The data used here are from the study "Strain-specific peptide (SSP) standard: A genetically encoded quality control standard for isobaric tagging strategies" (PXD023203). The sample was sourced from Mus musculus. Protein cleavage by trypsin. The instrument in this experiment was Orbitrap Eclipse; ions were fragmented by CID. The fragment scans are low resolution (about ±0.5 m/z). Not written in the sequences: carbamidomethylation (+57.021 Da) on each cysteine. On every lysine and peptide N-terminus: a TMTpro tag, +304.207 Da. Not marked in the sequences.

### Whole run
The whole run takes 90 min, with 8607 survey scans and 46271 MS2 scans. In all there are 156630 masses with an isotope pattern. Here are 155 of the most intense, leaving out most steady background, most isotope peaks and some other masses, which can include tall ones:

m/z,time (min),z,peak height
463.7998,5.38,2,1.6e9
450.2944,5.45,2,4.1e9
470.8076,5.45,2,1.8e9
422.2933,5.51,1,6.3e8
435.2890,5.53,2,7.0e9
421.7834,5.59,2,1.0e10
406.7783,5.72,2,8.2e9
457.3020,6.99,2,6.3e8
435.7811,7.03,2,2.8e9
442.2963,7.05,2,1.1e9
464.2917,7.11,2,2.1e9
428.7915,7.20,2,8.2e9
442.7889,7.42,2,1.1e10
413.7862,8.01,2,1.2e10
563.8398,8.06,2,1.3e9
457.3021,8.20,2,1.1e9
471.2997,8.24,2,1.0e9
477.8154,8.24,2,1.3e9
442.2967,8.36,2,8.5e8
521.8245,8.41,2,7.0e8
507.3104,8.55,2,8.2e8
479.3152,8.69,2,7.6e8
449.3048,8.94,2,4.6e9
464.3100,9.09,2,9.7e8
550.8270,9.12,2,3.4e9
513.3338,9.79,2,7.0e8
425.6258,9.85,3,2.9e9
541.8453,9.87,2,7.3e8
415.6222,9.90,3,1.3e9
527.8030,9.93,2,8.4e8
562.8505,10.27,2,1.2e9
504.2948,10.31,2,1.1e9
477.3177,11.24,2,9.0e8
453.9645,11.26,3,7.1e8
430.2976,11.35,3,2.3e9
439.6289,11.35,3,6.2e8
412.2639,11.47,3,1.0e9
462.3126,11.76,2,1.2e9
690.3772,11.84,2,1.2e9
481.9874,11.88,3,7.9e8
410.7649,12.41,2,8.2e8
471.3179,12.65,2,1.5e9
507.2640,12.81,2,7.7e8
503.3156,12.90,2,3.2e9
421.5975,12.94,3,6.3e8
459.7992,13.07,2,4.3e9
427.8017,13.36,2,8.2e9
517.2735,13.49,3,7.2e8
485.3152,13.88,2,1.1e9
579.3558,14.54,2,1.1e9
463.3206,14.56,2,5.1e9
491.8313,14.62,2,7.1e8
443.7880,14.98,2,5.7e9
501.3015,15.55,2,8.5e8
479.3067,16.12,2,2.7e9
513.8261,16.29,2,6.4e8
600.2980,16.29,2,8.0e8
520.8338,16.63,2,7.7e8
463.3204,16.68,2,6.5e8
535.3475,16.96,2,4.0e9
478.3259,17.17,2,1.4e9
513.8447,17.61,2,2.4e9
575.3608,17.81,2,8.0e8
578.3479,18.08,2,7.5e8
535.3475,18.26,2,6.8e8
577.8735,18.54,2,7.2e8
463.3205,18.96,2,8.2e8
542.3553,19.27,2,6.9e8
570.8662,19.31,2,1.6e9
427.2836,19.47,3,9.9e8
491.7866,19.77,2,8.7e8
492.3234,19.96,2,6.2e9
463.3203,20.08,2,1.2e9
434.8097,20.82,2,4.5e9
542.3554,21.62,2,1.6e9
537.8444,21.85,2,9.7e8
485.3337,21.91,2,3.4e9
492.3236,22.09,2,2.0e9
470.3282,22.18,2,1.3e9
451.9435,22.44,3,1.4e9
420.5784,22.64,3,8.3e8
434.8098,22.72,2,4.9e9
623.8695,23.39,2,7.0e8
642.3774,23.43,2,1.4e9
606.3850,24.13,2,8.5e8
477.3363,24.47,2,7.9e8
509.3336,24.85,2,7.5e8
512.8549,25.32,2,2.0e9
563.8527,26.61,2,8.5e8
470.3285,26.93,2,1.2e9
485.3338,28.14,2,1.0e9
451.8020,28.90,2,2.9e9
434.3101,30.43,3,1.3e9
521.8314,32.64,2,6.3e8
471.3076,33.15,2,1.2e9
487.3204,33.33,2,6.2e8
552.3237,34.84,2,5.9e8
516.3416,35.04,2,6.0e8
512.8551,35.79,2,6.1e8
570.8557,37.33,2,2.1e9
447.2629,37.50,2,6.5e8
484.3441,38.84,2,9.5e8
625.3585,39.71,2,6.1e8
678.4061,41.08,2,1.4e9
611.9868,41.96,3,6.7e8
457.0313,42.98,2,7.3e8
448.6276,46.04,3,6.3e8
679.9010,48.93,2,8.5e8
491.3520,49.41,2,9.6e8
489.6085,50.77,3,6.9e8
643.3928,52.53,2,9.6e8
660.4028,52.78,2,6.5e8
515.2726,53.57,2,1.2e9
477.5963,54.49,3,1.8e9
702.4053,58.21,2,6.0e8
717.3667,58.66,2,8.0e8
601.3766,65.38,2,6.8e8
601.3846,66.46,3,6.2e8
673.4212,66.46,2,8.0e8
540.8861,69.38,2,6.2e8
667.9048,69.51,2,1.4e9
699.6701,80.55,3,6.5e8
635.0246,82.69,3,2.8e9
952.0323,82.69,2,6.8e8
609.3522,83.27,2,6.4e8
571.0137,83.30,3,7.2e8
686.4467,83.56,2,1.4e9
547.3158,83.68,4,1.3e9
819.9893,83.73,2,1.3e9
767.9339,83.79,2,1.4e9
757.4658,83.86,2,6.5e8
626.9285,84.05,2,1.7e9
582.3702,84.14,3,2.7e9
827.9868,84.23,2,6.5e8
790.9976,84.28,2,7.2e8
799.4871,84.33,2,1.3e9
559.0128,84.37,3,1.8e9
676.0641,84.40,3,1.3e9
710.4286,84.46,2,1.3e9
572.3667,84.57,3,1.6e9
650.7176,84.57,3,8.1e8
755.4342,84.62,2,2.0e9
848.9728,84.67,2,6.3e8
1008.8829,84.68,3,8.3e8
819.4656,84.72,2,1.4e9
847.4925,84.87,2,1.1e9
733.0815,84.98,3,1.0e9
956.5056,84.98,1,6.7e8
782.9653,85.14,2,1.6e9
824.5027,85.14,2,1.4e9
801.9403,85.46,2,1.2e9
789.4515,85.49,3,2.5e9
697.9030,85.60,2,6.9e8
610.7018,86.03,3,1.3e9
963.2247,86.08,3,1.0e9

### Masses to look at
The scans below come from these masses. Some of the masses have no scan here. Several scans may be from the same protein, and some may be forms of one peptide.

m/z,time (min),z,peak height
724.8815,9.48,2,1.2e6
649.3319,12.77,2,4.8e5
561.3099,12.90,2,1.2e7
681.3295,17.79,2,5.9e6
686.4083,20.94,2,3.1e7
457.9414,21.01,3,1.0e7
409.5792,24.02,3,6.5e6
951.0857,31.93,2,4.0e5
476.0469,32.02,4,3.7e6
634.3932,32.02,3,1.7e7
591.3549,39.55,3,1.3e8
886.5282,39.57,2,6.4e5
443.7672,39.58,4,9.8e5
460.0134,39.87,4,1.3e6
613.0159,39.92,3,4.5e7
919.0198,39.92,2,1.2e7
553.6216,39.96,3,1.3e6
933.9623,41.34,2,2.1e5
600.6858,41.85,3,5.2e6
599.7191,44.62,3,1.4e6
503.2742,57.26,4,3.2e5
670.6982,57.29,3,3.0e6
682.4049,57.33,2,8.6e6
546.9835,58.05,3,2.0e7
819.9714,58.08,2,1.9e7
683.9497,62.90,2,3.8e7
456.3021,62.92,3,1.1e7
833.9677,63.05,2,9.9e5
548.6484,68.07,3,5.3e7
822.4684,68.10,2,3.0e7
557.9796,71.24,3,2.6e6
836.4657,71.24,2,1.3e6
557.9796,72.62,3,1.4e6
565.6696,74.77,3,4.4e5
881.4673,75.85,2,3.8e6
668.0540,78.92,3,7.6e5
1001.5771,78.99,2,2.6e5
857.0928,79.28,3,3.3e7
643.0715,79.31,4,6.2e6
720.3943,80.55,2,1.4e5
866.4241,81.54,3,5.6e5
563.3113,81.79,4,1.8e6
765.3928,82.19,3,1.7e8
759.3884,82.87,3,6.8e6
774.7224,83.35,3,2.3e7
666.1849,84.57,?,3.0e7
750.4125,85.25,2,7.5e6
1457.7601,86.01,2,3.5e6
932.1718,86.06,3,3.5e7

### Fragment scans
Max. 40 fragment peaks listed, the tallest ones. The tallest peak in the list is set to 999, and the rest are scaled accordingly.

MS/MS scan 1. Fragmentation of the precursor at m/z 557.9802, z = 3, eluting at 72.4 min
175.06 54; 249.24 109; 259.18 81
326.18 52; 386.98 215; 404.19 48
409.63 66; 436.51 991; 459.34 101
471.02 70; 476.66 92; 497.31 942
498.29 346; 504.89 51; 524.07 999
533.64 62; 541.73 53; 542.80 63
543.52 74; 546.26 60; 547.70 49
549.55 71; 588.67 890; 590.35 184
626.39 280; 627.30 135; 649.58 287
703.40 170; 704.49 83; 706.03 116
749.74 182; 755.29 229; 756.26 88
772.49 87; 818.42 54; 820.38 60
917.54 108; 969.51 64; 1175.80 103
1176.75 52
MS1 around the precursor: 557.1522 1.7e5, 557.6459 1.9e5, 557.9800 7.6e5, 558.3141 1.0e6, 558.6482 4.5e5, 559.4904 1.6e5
Proposed peptide: VSVIS(+27.99)VEEPPQR [very likely, 90%]
Protein: Electron transfer flavoprotein subunit beta (Etfb, Q9DCW4)
Ions assigned: 524.07 [b7^2], 497.31 [y4], 588.67 [b8^2], 498.29 [y4 iso1], 626.39 [y5], 755.29 [y6], 590.35 [b3], 749.74 [b11^2], 703.40 [b4], 627.30 [y5 iso1], 249.24 [y4^2], 917.54 [b6], 459.34 [b6^2], 476.66 [y8-NH3^2 or y8-H2O^2], 756.26 [y6 iso1], 704.49 [b4 iso1], 969.51 [y8], 818.42 [b5], 175.06 [y1], 541.73 [y9^2], 404.19 [b1]

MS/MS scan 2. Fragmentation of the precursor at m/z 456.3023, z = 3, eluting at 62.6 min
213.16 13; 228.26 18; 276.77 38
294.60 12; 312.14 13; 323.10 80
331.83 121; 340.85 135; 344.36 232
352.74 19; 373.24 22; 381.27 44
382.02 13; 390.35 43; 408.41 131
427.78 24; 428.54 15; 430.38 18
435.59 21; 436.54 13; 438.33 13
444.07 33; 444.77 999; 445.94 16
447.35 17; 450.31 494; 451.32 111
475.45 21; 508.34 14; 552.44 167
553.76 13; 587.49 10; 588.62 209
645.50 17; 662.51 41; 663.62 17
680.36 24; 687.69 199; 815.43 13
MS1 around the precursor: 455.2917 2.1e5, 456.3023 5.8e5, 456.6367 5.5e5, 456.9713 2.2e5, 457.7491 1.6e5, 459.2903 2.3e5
Proposed peptide: GILVQTK [near certain, 98%]
Protein: Histone H1.2 (H1-2, P15864)
Ions assigned: 344.36 [b4^2], 588.62 [b3], 687.69 [b4], 552.44 [y2], 340.85 [y3^2], 408.41 [b5^2], 381.27 [y4-H2O^2], 390.35 [y4^2], 662.51 [y3-H2O], 276.77 [y2^2], 680.36 [y3], 475.45 [b2], 663.62 [y3-H2O iso1]

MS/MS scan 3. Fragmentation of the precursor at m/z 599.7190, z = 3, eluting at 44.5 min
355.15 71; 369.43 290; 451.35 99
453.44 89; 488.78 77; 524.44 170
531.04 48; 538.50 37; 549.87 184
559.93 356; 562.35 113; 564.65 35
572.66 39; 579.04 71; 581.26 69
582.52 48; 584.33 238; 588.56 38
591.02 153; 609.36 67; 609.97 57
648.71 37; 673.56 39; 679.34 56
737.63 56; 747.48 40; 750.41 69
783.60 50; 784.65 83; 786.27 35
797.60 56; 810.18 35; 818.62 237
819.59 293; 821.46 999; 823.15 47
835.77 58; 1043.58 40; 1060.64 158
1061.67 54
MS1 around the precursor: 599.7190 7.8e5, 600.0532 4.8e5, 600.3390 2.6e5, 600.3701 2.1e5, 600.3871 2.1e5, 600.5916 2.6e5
Proposed peptide: KPAAAAVT(+27.99)K [very likely, 90%]
Protein: Histone H1.2 (H1-2, P15864)
Ions assigned: 821.46 [y5], 559.93 [b6^2], 369.43 [b1^2], 524.44 [b5^2], 1060.64 [y8], 562.35 [y2-H2O], 451.35 [y1], 453.44 [b3^2], 488.78 [b4^2], 750.41 [y4], 609.36 [b7^2], 679.34 [y3], 737.63 [b1], 1061.67 [y8 iso1], 531.04 [y8^2], 1043.58 [y8-NH3]

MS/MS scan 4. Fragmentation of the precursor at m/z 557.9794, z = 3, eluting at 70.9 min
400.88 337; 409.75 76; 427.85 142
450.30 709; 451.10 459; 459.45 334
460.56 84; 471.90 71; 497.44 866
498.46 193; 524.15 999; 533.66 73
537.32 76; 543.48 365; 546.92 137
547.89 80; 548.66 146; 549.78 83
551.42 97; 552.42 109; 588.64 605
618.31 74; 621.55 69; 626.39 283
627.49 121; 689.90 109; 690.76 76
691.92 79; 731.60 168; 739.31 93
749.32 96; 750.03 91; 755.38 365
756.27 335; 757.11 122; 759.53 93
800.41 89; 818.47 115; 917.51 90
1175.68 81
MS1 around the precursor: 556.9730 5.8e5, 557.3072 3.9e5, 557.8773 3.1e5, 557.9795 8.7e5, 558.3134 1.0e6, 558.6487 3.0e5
The same precursor as scan 1, but 2 min earlier. A modification may sit on another residue here, which would move the fragments between the two sites. Recurring here: scan 1's b6, b6^2, b7^2, b8^2, b11^2, y4, y5 and y6.
Proposed peptide: VS(+27.99)VISVEEPPQR [very likely, 85%]
Protein: Electron transfer flavoprotein subunit beta (Etfb, Q9DCW4)
Ions assigned: 524.15 [b7^2], 497.44 [y4], 450.30 [b6-H2O^2], 588.64 [b8^2], 755.38 [y6], 459.45 [b6^2], 626.39 [y5], 498.46 [y4 iso1], 731.60 [b4], 427.85 [y7^2], 627.49 [y5 iso1], 818.47 [b5], 552.42 [prec-H2O^3], 749.32 [b11^2], 917.51 [b6], 800.41 [b5-H2O], 1175.68 [b8], 409.75 [b5^2], 618.31 [b3]

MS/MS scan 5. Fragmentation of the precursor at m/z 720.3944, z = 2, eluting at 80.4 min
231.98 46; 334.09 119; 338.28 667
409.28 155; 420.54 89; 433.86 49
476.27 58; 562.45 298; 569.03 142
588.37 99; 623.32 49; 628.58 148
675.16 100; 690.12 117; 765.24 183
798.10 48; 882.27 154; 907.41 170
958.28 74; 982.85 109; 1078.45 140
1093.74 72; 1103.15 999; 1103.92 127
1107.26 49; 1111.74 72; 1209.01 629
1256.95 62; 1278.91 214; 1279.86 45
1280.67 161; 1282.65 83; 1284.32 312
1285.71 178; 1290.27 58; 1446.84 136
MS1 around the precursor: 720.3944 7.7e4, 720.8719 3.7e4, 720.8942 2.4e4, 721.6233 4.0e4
Proposed peptide: GEALAAYLDGR [near certain, 98%]
Protein: Ras-interacting protein 1 (Rasip1, Q3U0S6)
Ions assigned: 562.45 [b3], 765.24 [y7], 1078.45 [y10], 334.09 [a1], 675.16 [b4], 1093.74 [b8], 623.32 [y5], 231.98 [y2]

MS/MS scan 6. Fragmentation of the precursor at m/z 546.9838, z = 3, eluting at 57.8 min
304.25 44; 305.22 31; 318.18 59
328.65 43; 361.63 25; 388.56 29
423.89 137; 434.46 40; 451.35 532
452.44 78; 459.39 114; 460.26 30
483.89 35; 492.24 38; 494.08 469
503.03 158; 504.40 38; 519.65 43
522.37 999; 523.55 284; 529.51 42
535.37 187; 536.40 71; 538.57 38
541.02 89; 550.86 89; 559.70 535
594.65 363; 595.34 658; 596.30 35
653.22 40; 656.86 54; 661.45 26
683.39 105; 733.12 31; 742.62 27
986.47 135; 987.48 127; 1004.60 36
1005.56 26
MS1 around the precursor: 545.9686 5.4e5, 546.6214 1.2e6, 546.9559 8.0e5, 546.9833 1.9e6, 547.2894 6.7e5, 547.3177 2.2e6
Proposed peptide: NTYYASIAK [near certain, 99%]
Protein: Medium-chain specific acyl-CoA dehydrogenase, mitochondrial (Acadm, P45952)
Ions assigned: 522.37 [y2], 559.70 [b7^2], 451.35 [y1], 494.08 [b6-H2O^2], 594.65 [b8^2], 523.55 [y2 iso1], 503.03 [b6^2], 423.89 [b4^2], 986.47 [b6-H2O], 459.39 [b5^2], 683.39 [b3], 541.02 [prec-H2O^3], 452.44 [y1 iso1], 504.40 [y2-H2O], 492.24 [a2], 1004.60 [b6], 1005.56 [b6 iso1]

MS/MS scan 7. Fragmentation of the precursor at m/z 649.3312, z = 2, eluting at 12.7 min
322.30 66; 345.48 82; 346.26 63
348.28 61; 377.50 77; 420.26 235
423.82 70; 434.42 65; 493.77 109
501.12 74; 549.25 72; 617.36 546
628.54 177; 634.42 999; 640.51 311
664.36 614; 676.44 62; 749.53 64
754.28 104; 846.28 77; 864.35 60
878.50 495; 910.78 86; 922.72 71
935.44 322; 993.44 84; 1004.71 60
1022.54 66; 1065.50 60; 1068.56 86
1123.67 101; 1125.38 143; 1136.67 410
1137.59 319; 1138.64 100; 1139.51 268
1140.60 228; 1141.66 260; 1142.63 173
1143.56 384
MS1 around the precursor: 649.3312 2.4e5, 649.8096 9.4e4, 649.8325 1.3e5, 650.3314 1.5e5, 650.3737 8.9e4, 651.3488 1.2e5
Proposed peptide: DEDSLASTR [near certain, 99%]
Protein: tRNA methyltransferase 10 homolog C (Trmt10c, Q3UFY8)
Ions assigned: 634.42 [y6], 664.36 [b3], 617.36 [y6-NH3], 878.50 [y8], 935.44 [b6], 640.51 [prec-H2O^2], 420.26 [b1], 1123.67 [b8], 549.25 [b2], 1022.54 [b7], 434.42 [y4], 749.53 [y7], 864.35 [b5]

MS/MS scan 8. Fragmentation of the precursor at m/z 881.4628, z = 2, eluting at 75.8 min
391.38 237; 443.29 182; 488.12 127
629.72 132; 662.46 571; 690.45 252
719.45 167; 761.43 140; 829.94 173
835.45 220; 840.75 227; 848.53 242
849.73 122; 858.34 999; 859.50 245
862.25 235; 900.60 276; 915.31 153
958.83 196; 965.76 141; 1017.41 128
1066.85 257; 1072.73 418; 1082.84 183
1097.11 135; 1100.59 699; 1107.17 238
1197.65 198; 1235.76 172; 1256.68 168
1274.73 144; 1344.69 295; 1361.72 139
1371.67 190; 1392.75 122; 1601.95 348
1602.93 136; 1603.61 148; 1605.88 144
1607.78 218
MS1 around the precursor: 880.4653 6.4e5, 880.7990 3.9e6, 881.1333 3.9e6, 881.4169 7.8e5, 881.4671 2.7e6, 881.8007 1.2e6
Proposed peptide: IEDVTPIPSDS(+27.99)TR [toss-up, 50%] / IEDVTPIPSDST(+27.99)R [toss-up, 40%]
The peaks do not settle the modification site.
Protein: Small ribosomal subunit protein uS11 (Rps14, P62264)
Ions assigned for the leading candidate: 1100.59 [y10], 662.46 [b3], 1072.73 [b7], 1344.69 [y12], 900.60 [y8], 690.45 [y6], 391.38 [y3], 1197.65 [y11-H2O], 1371.67 [b10], 1256.68 [b9], 761.43 [b4]

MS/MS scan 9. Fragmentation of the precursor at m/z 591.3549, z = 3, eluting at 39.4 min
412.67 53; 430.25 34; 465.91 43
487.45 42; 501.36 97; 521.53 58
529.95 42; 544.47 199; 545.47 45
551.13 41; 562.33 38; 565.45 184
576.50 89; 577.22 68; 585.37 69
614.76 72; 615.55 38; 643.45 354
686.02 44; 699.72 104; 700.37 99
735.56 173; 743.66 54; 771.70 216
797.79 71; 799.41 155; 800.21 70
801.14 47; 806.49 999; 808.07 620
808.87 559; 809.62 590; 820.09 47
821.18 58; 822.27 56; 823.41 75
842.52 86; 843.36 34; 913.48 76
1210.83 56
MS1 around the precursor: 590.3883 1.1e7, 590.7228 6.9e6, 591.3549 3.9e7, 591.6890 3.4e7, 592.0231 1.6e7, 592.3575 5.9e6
Proposed peptide: TRPTVAAGAVGLAQR [near certain, 99%]
Protein: Medium-chain specific acyl-CoA dehydrogenase, mitochondrial (Acadm, P45952)
Ions assigned: 643.45 [y6], 771.70 [y8], 544.47 [y5 or b2-H2O], 565.45 [b9^2], 735.56 [b13^2], 799.41 [b14^2], 699.72 [b12^2], 501.36 [b7^2], 842.52 [y9], 913.48 [y10], 465.91 [b6^2], 487.45 [y4], 529.95 [b8^2], 562.33 [b2], 843.36 [y9 iso1]

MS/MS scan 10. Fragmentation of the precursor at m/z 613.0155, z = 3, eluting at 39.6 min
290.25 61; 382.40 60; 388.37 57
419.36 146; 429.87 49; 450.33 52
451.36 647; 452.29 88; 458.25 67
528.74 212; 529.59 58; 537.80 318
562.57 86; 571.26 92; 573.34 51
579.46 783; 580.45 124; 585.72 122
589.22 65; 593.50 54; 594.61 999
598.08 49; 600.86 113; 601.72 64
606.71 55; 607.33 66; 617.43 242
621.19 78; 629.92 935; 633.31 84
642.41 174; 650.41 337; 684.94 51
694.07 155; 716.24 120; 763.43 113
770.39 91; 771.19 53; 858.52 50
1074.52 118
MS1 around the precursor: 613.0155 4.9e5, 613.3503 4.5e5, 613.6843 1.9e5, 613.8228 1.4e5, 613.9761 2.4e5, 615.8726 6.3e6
Proposed peptide: NPTPGSSELAQK [near certain, 99%]
Protein: Arylacetamide deacetylase (Aadac, Q99PG0)
Ions assigned: 594.61 [b9^2], 629.92 [b10^2], 579.46 [y2], 451.36 [y1], 650.41 [y3], 537.80 [b8^2], 617.43 [b3], 528.74 [b8-H2O^2], 694.07 [b11^2], 419.36 [b1], 580.45 [y2 iso1], 1074.52 [b8], 763.43 [y4], 452.29 [y1 iso1], 562.57 [y8^2], 290.25 [y2^2], 382.40 [y4^2], 684.94 [b11-H2O^2], 858.52 [b6], 429.87 [b6^2]

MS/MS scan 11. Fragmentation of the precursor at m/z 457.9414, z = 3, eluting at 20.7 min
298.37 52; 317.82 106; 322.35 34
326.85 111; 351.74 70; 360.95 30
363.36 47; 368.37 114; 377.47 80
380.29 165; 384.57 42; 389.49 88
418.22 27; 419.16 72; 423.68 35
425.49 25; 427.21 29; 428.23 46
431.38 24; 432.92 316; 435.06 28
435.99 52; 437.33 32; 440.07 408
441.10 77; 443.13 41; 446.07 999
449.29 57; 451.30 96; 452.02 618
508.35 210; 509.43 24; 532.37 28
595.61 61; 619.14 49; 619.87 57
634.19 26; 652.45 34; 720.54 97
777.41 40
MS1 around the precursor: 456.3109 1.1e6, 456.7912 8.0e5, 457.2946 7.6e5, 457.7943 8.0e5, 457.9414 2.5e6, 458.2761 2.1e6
Proposed peptide: NLSTGSGK [near certain, 99%]
Protein: Glycine N-acyltransferase (Glyat, Q91XE0)
Ions assigned: 452.02 [prec-H2O^3], 432.92 [b6^2], 508.35 [y2], 380.29 [b5-H2O^2], 368.37 [y5-H2O^2], 326.85 [y4^2], 317.82 [y4-H2O^2], 720.54 [b4], 451.30 [y1], 389.49 [b5^2], 377.47 [y5^2], 419.16 [b1], 777.41 [b5], 652.45 [y4], 532.37 [b2], 509.43 [y2 iso1]

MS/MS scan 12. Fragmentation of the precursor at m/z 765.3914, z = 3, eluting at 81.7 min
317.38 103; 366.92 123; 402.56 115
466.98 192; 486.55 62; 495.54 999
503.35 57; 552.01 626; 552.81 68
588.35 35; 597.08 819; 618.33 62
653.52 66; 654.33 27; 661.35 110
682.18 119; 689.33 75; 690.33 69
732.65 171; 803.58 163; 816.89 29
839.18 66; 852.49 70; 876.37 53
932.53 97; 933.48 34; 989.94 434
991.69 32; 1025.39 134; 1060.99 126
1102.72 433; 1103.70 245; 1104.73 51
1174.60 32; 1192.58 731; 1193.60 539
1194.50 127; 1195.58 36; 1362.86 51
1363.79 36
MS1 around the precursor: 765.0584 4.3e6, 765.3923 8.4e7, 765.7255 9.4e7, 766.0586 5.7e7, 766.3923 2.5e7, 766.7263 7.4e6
Proposed peptide: SLGVAAEGLPDQYADGEAAR [near certain, 99%]
Protein: Glycine N-methyltransferase (Gnmt, Q9QXF8)
Ions assigned: 495.54 [b8^2], 597.08 [y11^2], 1192.58 [y11], 552.01 [b9^2], 1193.60 [y11 iso1], 989.94 [b17^2], 1102.72 [b9], 1103.70 [b9 iso1], 466.98 [b7^2], 732.65 [b5], 803.58 [b6 or b13^2], 1025.39 [b18^2], 1060.99 [b19^2], 366.92 [b5^2], 682.18 [y13^2], 402.56 [b6^2], 661.35 [b4], 317.38 [y3], 932.53 [b7], 689.33 [y7], 852.49 [y8], 653.52 [y12^2], 839.18 [b14^2], 618.33 [y6], 503.35 [y5], 1362.86 [y13], 1363.79 [y13 iso1], 933.48 [b7 iso1], 1174.60 [y11-H2O]

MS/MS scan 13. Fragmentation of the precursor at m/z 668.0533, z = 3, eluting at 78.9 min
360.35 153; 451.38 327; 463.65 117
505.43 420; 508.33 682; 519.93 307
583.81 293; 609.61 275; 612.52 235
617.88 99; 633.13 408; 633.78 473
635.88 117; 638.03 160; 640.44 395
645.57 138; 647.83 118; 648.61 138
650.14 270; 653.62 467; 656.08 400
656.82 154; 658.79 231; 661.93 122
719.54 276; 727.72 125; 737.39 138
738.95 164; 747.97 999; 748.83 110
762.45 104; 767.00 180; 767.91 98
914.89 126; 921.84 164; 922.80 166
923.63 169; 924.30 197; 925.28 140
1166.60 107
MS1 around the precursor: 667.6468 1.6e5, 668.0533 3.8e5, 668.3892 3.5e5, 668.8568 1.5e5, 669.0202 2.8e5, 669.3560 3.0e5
Proposed peptide: ENTIYLQVQTGK [near certain, 99%]
Protein: Solute carrier family 22 member 1 (Slc22a1, O08966)
Ions assigned: 747.97 [b10^2], 508.33 [y2], 633.78 [b8^2], 451.38 [y1], 519.93 [b6^2], 583.81 [b7^2], 609.61 [y3], 738.95 [b10-H2O^2], 737.39 [y4], 1166.60 [b7], 762.45 [b4]

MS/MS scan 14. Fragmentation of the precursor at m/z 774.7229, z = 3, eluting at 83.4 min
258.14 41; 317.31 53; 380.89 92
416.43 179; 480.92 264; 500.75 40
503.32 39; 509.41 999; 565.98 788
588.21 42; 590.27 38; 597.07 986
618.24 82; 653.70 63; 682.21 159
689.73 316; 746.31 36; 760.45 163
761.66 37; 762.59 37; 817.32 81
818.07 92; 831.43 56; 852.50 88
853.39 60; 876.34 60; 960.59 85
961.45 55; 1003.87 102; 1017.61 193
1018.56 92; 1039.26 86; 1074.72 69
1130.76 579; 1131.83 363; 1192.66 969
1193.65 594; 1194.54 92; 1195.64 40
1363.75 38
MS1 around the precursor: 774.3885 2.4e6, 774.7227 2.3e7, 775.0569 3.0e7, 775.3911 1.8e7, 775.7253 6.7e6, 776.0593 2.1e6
Against scan 12, this peptide measures about 27.99 Da heavier. Recurring here: scan 12's y3, y5, y6, y8, y11, y11^2, y12^2 and y13^2. Shifted by that mass, divided by the ion's charge: scan 12's b5 to 760.45, b5^2 to 380.89, b6^2 to 416.43, b7 to 960.59, b7^2 to 480.92.
Proposed peptide: S(+27.99)LGVAAEGLPDQYADGEAAR [very likely, 85%]
Protein: Glycine N-methyltransferase (Gnmt, Q9QXF8)
Ions assigned: 509.41 [b8^2], 597.07 [y11^2], 1192.66 [y11], 565.98 [b9^2], 1193.65 [y11 iso1], 1130.76 [b9], 1131.83 [b9 iso1], 480.92 [b7^2], 1017.61 [b8], 416.43 [b6^2], 760.45 [b5], 682.21 [y13^2], 1003.87 [b17^2], 380.89 [b5^2], 1018.56 [b8 iso1], 852.50 [y8], 1039.26 [b18^2], 960.59 [b7], 618.24 [y6], 817.32 [y16^2 or b13^2], 1074.72 [b19^2], 653.70 [y12^2], 853.39 [y8 iso1], 961.45 [b7 iso1], 317.31 [y3], 503.32 [y5], 746.31 [y14^2]

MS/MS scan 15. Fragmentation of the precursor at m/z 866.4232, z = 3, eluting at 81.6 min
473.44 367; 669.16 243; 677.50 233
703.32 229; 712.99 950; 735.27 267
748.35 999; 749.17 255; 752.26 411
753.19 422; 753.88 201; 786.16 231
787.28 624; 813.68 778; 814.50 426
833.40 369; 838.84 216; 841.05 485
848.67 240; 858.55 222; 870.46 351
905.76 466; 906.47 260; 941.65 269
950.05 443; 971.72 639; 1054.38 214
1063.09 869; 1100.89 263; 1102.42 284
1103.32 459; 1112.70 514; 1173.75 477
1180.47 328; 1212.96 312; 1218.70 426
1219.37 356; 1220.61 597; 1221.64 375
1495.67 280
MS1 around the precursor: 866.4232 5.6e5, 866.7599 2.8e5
Proposed peptide: ADRDES(+27.99)SPYAAMLAAQDVAQR [toss-up, 40%] / ADRDESS(+27.99)PYAAMLAAQDVAQR [toss-up, 40%]
The peaks do not settle the modification site.
Protein: Small ribosomal subunit protein uS11 (Rps14, P62264)
Ions assigned for the leading candidate: 748.35 [b11^2], 712.99 [b10^2], 1063.09 [b17^2], 971.72 [y9], 787.28 [y7], 1112.70 [b18^2], 1173.75 [y11], 753.19 [y14^2], 473.44 [y4], 870.46 [b13^2], 1495.67 [b11], 941.65 [b15^2], 677.50 [b9^2], 703.32 [y19^3], 858.55 [y8], 1054.38 [y19^2 or b17-H2O^2]

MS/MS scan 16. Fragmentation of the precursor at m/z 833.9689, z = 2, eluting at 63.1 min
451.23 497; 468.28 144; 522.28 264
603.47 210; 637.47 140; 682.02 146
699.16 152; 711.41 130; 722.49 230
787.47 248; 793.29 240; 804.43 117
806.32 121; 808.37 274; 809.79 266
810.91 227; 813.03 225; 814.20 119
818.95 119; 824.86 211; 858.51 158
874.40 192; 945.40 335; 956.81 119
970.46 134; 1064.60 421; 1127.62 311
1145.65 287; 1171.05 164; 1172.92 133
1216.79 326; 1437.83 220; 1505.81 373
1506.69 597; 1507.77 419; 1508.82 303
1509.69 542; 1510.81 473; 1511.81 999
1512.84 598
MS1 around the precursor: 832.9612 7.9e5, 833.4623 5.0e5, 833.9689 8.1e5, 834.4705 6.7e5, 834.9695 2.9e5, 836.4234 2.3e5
Compared with scan 6, this peptide measures about 27.99 Da heavier. The peaks in common include that scan's y1 and y2. Moved by the same mass: scan 6's b3 to 711.41.
Proposed peptide: NT(+27.99)YYASIAK [very likely, 85%]
Protein: Medium-chain specific acyl-CoA dehydrogenase, mitochondrial (Acadm, P45952)
Ions assigned: 451.23 [y1], 945.40 [b5], 1216.79 [b8], 1127.62 [b7-H2O], 1145.65 [b7], 522.28 [y2], 793.29 [y5], 722.49 [y4], 824.86 [prec-H2O^2], 874.40 [b4], 711.41 [b3]

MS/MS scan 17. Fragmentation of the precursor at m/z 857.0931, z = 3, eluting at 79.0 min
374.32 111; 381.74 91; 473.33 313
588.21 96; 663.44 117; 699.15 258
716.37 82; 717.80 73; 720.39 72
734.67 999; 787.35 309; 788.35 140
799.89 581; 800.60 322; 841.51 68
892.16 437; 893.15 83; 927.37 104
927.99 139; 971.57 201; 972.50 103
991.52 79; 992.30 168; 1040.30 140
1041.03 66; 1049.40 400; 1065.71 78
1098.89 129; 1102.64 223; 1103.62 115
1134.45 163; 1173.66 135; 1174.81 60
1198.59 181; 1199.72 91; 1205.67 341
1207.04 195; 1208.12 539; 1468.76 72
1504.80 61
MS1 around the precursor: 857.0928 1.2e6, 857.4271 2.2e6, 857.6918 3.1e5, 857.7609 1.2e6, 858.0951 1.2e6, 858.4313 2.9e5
Proposed peptide: ADRDESSPYAAMLAAQDVAQR [near certain, 99%]
Protein: Small ribosomal subunit protein uS11 (Rps14, P62264)
Ions assigned: 734.67 [b11^2], 799.89 [b12^2], 892.16 [b14^2], 1049.40 [b17^2], 473.33 [y4], 787.35 [y7], 699.15 [b10^2], 1102.64 [y10], 971.57 [y9], 1134.45 [b19^2], 1040.30 [y19^2 or b17-H2O^2], 788.35 [y7 iso1], 1173.66 [y11], 1098.89 [b18^2], 663.44 [b9^2], 1103.62 [y10 iso1], 374.32 [y3], 927.37 [b15^2], 972.50 [y9 iso1], 588.21 [y5], 381.74 [b4^2], 716.37 [y6], 991.52 [b16^2], 1065.71 [b7], 841.51 [y8-NH3], 1504.80 [y14], 1174.81 [y11 iso1]

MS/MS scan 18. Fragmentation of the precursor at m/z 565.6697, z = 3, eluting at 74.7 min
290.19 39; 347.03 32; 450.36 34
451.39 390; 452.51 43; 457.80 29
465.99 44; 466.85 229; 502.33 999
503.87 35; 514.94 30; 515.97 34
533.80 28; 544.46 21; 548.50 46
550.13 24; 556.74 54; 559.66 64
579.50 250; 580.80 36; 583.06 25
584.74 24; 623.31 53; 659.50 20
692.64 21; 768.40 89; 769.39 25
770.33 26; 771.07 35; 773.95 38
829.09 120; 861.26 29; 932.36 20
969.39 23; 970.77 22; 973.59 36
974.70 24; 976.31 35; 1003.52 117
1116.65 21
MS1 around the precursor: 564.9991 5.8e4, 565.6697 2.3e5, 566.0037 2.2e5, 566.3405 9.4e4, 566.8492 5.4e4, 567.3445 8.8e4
Proposed peptide: QGELEAALQK [likely, 80%] / QQELEALQK [long shot, 20%]
The evidence is split between these peptides.
Protein: Keratin, type II cytoskeletal 7 (Krt7, Q9DCV7) (or a close relative), if the peptide is right
Ions assigned for the leading candidate: 502.33 [b7^2], 451.39 [y1], 579.50 [y2], 466.85 [b6^2], 1003.52 [b7], 452.51 [y1 iso1], 692.64 [y3], 1116.65 [b8]

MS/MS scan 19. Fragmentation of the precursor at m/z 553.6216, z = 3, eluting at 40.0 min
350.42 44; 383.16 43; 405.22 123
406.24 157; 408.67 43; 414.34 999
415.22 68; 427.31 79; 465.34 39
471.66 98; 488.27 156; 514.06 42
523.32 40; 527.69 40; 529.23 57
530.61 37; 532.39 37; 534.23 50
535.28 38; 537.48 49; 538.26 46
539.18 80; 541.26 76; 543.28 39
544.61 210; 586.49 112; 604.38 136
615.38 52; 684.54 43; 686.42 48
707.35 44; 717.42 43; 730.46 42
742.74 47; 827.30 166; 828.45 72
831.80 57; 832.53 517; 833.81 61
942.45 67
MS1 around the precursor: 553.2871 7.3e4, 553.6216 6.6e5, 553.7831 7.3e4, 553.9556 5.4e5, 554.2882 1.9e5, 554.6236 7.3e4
Proposed peptide: TPTLDPDTMHAR [near certain, 99%]
Protein: Tripartite motif-containing protein 14 (Trim14, Q8BVW3)
Ions assigned: 414.34 [y7^2], 832.53 [b5], 827.30 [y7], 406.24 [b1], 604.38 [b3], 405.22 [y7-H2O^2], 586.49 [b3-H2O], 471.66 [y8^2], 828.45 [y7 iso1], 942.45 [y8], 615.38 [y5], 707.35 [b10^2], 717.42 [b4], 383.16 [y3], 730.46 [y6], 465.34 [b6^2]

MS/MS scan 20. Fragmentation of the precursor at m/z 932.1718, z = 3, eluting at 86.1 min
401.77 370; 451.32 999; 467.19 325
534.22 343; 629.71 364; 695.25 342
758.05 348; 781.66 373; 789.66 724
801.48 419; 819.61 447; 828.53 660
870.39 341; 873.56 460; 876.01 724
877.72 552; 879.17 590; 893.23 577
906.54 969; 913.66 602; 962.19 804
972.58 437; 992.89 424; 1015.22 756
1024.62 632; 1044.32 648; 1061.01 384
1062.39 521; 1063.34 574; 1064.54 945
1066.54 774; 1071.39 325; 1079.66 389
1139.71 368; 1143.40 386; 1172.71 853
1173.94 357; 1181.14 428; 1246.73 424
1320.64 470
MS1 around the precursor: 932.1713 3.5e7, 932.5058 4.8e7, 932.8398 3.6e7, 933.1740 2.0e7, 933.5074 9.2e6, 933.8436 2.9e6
Proposed peptide: unidentified

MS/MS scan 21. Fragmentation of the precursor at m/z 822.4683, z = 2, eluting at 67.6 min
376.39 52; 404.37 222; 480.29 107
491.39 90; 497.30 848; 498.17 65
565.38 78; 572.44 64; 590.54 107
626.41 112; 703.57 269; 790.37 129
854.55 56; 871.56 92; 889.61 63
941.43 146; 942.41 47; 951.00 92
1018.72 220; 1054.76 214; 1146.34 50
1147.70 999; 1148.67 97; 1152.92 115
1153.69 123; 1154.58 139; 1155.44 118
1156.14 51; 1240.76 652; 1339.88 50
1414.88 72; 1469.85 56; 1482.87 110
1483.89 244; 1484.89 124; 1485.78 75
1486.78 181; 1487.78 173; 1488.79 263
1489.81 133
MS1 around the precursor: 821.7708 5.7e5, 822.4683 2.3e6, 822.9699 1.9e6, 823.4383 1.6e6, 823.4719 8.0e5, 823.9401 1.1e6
Compared with scan 4, the neutral mass is about 27.99 Da lighter. Recurring here: that scan's y4 and y5. Shifted by that mass: scan 4's b3 to 590.54, b4 to 703.57, b6 to 889.61, b8 to 1147.70.
Proposed peptide: VSVISVEEPPQR [near certain, 99%]
Protein: Electron transfer flavoprotein subunit beta (Etfb, Q9DCW4)
Ions assigned: 1147.70 [b8], 497.30 [y4], 1240.76 [y11], 703.57 [b4], 404.37 [b1], 1018.72 [b7], 1054.76 [y9], 941.43 [y8], 1153.69 [y10], 626.41 [y5], 590.54 [b3], 480.29 [y4-NH3], 1148.67 [b8 iso1], 871.56 [b6-H2O], 491.39 [b2], 498.17 [y4 iso1], 572.44 [b3-H2O], 889.61 [b6], 854.55 [y7], 1469.85 [b11], 376.39 [a1], 942.41 [y8 iso1]

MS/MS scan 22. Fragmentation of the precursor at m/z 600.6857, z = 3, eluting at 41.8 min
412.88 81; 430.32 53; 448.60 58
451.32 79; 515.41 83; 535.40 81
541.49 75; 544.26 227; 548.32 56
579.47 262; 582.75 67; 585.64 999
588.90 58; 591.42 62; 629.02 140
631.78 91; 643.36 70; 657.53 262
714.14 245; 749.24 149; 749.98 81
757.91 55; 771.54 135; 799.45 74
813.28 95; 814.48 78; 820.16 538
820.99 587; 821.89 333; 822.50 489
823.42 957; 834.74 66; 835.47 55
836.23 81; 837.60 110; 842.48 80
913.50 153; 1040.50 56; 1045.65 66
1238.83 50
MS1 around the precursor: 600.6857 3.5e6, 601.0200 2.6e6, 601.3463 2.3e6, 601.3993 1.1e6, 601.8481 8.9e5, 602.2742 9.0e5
Proposed peptide: unidentified

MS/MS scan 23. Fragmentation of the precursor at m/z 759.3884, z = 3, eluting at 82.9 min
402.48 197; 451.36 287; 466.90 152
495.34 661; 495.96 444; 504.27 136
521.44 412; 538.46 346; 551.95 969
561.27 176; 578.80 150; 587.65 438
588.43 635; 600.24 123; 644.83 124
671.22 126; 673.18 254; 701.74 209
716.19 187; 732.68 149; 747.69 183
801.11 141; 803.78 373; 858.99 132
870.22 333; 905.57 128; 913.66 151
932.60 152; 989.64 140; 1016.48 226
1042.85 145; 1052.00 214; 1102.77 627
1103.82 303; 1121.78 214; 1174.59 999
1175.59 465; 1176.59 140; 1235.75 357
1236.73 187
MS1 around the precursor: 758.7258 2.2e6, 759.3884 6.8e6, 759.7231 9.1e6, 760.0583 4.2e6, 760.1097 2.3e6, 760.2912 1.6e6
Proposed peptide: SLGVAAEGLPDQYAD(-18.01)GEAAR [long shot, 20%] / SLGVAAEGLPDQYADGE(-18.01)AAR [long shot, 15%]
The peaks do not settle the modification site.
Protein: Glycine N-methyltransferase (Gnmt, Q9QXF8), if the peptide is right
Ions assigned for the leading candidate: 1174.59 [y11], 1102.77 [b9], 1175.59 [y11 iso1], 587.65 [y11^2], 803.78 [b13^2 or b6], 1103.82 [b9 iso1], 673.18 [y13^2], 1016.48 [b18^2], 1052.00 [b19^2], 402.48 [b6^2], 932.60 [b7], 466.90 [b7^2], 732.68 [b5], 1042.85 [b19-H2O^2], 989.64 [b8], 671.22 [y7], 600.24 [y6]

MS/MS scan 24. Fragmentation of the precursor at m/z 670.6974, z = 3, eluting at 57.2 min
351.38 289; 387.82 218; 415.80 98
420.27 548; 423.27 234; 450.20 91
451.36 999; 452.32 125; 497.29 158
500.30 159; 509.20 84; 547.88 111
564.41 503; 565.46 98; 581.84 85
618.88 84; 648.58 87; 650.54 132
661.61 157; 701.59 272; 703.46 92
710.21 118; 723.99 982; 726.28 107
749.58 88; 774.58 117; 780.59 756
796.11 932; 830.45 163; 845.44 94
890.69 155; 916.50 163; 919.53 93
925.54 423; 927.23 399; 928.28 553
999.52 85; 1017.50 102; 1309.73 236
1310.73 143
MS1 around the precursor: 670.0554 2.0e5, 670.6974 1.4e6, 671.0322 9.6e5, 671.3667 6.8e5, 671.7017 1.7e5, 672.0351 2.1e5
Proposed peptide: DPGEAAATYEHIK [near certain, 99%]
Protein: Dehydrogenase/reductase SDR family member 11 (Dhrs11, Q3U0B3)
Ions assigned: 451.36 [y1], 723.99 [b11^2], 796.11 [y12^2], 780.59 [b12^2], 420.27 [b1], 564.41 [y2], 351.38 [y3^2], 701.59 [y3], 1309.73 [b10], 423.27 [b6^2], 387.82 [b5^2], 916.50 [b7], 830.45 [y4], 500.30 [b8-H2O^2 or b2-NH3], 497.29 [y5^2], 1310.73 [b10 iso1], 452.32 [y1 iso1], 547.88 [y6^2], 1017.50 [b8], 415.80 [y4^2], 565.46 [y2 iso1], 845.44 [b6], 703.46 [b4], 581.84 [b9-H2O^2], 999.52 [b8-H2O], 618.88 [y8^2], 509.20 [b8^2]

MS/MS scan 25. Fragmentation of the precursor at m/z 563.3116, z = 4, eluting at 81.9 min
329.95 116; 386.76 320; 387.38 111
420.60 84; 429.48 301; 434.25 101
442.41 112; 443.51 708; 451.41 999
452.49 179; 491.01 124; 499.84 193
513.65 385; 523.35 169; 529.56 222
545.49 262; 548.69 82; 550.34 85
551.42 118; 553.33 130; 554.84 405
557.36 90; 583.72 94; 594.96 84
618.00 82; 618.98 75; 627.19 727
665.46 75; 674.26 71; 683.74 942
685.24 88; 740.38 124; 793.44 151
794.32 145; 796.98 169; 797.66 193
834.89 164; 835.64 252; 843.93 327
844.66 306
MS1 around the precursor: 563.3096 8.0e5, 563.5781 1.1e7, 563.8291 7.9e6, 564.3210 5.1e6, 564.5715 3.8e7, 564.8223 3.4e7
Proposed peptide: not identified

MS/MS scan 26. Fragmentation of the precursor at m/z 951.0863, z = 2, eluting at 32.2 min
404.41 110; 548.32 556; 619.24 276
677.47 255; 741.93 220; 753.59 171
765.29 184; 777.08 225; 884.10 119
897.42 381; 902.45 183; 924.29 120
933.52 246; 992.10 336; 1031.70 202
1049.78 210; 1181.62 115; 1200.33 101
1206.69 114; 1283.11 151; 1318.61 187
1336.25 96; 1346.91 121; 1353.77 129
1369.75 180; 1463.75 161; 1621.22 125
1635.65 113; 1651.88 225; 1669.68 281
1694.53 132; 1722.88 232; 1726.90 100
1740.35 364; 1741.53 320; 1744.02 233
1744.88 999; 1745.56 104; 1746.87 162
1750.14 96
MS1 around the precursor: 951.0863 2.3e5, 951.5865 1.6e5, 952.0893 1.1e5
Proposed peptide: NLSTGSGKPK [near certain, 99%]
Protein: Glycine N-acyltransferase (Glyat, Q91XE0)
Ions assigned: 548.32 [y2], 619.24 [b3], 677.47 [b8^2], 741.93 [y9^2], 1369.75 [y8], 1353.77 [b8], 1181.62 [y6]

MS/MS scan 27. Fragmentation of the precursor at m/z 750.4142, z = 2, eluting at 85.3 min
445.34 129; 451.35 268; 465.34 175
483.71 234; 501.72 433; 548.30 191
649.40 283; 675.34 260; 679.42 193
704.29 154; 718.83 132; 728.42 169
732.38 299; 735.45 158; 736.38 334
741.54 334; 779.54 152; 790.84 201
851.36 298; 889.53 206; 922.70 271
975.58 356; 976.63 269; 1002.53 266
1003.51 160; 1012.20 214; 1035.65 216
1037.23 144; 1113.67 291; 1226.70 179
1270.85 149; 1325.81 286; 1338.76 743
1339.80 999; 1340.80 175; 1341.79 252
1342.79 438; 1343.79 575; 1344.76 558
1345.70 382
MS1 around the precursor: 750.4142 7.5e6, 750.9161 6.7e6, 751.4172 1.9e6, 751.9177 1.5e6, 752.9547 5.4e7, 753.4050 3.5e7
Proposed peptide: CLASFTELVR [near certain, 99%]
Protein: Glycine N-methyltransferase (Gnmt, Q9QXF8)
Ions assigned: 741.54 [prec-H2O^2], 736.38 [b4], 851.36 [y7], 1113.67 [b7], 1325.81 [b9], 649.40 [b3], 922.70 [y8], 1035.65 [y9], 1226.70 [b8], 465.34 [b1]

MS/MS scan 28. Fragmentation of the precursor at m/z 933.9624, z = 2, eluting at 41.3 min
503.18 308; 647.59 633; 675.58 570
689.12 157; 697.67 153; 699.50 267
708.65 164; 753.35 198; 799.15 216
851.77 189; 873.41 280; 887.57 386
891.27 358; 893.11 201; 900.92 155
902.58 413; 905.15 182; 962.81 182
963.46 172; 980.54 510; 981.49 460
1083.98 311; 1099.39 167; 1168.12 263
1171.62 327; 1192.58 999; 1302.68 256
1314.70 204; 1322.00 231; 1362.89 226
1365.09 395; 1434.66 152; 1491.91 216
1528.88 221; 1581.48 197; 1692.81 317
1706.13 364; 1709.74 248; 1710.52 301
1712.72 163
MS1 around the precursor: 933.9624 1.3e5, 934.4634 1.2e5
Compared with scan 12, the neutral mass is about 427.24 Da lighter. Recurring here: scan 12's y5, y7, y11 and y13. Shifted by that mass: scan 12's b9 to 675.58 (b4 here).
Proposed peptide: AEGLPDQYADGEAAR [near certain, 99%]
Protein: Glycine N-methyltransferase (Gnmt, Q9QXF8)
Ions assigned: 1192.58 [y11], 647.59 [a4], 675.58 [b4], 980.54 [y9], 887.57 [b6], 1692.81 [b14], 503.18 [y5], 1362.89 [y13], 1491.91 [y14], 963.46 [y9-NH3], 689.12 [y7]

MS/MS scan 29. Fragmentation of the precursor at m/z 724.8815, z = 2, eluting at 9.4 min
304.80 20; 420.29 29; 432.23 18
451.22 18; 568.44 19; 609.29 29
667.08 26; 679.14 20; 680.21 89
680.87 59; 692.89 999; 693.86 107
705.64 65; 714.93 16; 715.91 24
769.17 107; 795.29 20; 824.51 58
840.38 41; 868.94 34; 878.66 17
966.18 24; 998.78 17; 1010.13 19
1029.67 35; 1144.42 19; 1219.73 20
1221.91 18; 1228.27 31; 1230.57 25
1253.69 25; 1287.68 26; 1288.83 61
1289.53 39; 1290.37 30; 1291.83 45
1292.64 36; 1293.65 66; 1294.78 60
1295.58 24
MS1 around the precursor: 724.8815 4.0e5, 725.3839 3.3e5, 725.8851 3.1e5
Proposed peptide: DSM(+15.99)DAGTK [very likely, 90%]
Protein: Protein FAM136A (Fam136a, Q9CR98)
Ions assigned: 769.17 [b4], 680.21 [y4], 840.38 [b5], 1029.67 [y7], 420.29 [b1], 609.29 [y3], 715.91 [prec-H2O^2]

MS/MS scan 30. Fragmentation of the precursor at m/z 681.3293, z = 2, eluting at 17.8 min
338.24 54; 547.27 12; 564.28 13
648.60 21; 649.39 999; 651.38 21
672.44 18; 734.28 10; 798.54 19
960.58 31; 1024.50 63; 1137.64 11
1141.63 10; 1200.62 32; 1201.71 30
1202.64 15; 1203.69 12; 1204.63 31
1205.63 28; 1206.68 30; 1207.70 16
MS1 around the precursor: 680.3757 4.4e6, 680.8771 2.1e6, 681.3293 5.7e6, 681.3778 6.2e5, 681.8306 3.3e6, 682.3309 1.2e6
Proposed peptide: MGGTM(+15.99)PEYR [likely, 75%] / M(+15.99)GGTMPEYR [long shot, 10%]
The peaks do not settle the modification site.
Protein: Glycine N-acyltransferase (Glyat, Q91XE0)
Ions assigned for the leading candidate: 1024.50 [b7], 338.24 [y2], 651.38 [b4], 547.27 [y4-NH3]

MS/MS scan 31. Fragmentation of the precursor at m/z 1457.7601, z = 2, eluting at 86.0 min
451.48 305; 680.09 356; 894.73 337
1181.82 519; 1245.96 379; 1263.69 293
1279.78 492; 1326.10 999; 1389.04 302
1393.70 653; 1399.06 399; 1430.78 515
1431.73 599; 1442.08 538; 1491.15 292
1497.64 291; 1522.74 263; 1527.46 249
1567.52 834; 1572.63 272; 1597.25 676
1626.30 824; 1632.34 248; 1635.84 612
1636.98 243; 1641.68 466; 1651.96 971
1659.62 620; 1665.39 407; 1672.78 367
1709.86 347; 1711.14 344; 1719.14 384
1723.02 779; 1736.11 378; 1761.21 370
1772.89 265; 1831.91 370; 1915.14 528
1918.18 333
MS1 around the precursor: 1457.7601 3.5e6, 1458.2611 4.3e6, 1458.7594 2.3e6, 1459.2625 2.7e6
Proposed peptide: EPSFDNWVIEEANWLTLDK [toss-up, 60%]
Protein: Glycine N-methyltransferase (Gnmt, Q9QXF8), if the peptide is right
Ions assigned: 1393.70 [y9], 1635.84 [y11], 1279.78 [b8], 451.48 [y1], 1522.74 [y10], 1636.98 [y11 iso1]

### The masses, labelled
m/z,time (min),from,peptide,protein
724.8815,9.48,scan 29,DSM(+15.99)DAGTK,Fam136a
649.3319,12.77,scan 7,DEDSLASTR,Trmt10c
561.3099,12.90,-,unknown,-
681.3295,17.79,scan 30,MGGTM(+15.99)PEYR (site uncertain),Glyat
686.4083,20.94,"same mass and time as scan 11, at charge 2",NLSTGSGK,Glyat
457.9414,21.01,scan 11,NLSTGSGK,Glyat
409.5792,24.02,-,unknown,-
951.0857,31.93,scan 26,NLSTGSGKPK,Glyat
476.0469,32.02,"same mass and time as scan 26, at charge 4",NLSTGSGKPK,Glyat
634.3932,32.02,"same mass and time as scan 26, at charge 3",NLSTGSGKPK,Glyat
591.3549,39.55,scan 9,TRPTVAAGAVGLAQR,Acadm
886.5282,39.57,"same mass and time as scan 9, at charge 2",TRPTVAAGAVGLAQR,Acadm
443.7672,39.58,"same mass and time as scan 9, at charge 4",TRPTVAAGAVGLAQR,Acadm
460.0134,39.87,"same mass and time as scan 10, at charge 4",NPTPGSSELAQK,Aadac
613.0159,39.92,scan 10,NPTPGSSELAQK,Aadac
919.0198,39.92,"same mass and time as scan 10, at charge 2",NPTPGSSELAQK,Aadac
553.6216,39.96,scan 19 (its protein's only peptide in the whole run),TPTLDPDTMHAR,Trim14 (rests on one peptide)
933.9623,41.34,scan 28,AEGLPDQYADGEAAR,Gnmt
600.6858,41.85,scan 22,unknown,-
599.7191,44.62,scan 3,KPAAAAVT(+27.99)K,H1-2
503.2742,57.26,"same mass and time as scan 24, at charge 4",DPGEAAATYEHIK,Dhrs11
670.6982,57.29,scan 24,DPGEAAATYEHIK,Dhrs11
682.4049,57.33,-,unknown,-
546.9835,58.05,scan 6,NTYYASIAK,Acadm
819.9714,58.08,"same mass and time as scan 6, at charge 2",NTYYASIAK,Acadm
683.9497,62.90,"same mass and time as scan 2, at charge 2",GILVQTK,H1-2
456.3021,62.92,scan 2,GILVQTK,H1-2
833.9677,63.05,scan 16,NT(+27.99)YYASIAK,Acadm
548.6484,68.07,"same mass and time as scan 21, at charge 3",VSVISVEEPPQR,Etfb
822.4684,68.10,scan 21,VSVISVEEPPQR,Etfb
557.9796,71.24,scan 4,VS(+27.99)VISVEEPPQR,Etfb
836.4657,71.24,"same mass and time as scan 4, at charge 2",VS(+27.99)VISVEEPPQR,Etfb
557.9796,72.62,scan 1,VSVIS(+27.99)VEEPPQR,Etfb
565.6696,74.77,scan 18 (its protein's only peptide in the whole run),QGELEAALQK (uncertain),"Krt7 (or a close relative), if the peptide is right (rests on one peptide)"
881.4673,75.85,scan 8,IEDVTPIPSDS(+27.99)TR (site uncertain),Rps14
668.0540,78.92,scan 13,ENTIYLQVQTGK,Slc22a1
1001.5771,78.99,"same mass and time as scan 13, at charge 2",ENTIYLQVQTGK,Slc22a1
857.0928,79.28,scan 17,ADRDESSPYAAMLAAQDVAQR,Rps14
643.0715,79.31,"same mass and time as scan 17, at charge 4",ADRDESSPYAAMLAAQDVAQR,Rps14
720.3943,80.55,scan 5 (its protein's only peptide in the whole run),GEALAAYLDGR,Rasip1 (rests on one peptide)
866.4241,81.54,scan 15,ADRDES(+27.99)SPYAAMLAAQDVAQR (site uncertain),Rps14
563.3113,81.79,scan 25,unknown,-
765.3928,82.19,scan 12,SLGVAAEGLPDQYADGEAAR,Gnmt
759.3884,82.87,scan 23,SLGVAAEGLPDQYAD(-18.01)GEAAR (only a guess),"Gnmt, if the peptide is right"
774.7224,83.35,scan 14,S(+27.99)LGVAAEGLPDQYADGEAAR,Gnmt
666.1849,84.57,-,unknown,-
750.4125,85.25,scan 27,CLASFTELVR,Gnmt
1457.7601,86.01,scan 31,EPSFDNWVIEEANWLTLDK (uncertain),"Gnmt, if the peptide is right"
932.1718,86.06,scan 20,unknown,-

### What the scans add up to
- Scans 2 and 3: 2 peptides of Histone H1.2 (H1-2, P15864). These scans cover residues 91-97 and 160-168 of its 212 residues.
- Scans 6, 9 and 16: 2 peptides of Medium-chain specific acyl-CoA dehydrogenase, mitochondrial (Acadm, P45952). These scans cover residues 280-294 and 350-358 of its 421 residues.
- Scans 8, 15 and 17: 2 peptides of Small ribosomal subunit protein uS11 (Rps14, P62264). These scans cover residues 64-84 and 129-141 of its 151 residues.
- Scans 11, 26 and 30: 3 peptides of Glycine N-acyltransferase (Glyat, Q91XE0). These scans cover residues 152-161 and 230-238 of its 296 residues.
- Scans 12, 14, 27 and 28: 3 peptides of Glycine N-methyltransferase (Gnmt, Q9QXF8). These scans cover residues 10-29 and 247-256 of its 293 residues. Scans 23 and 31 may belong here too.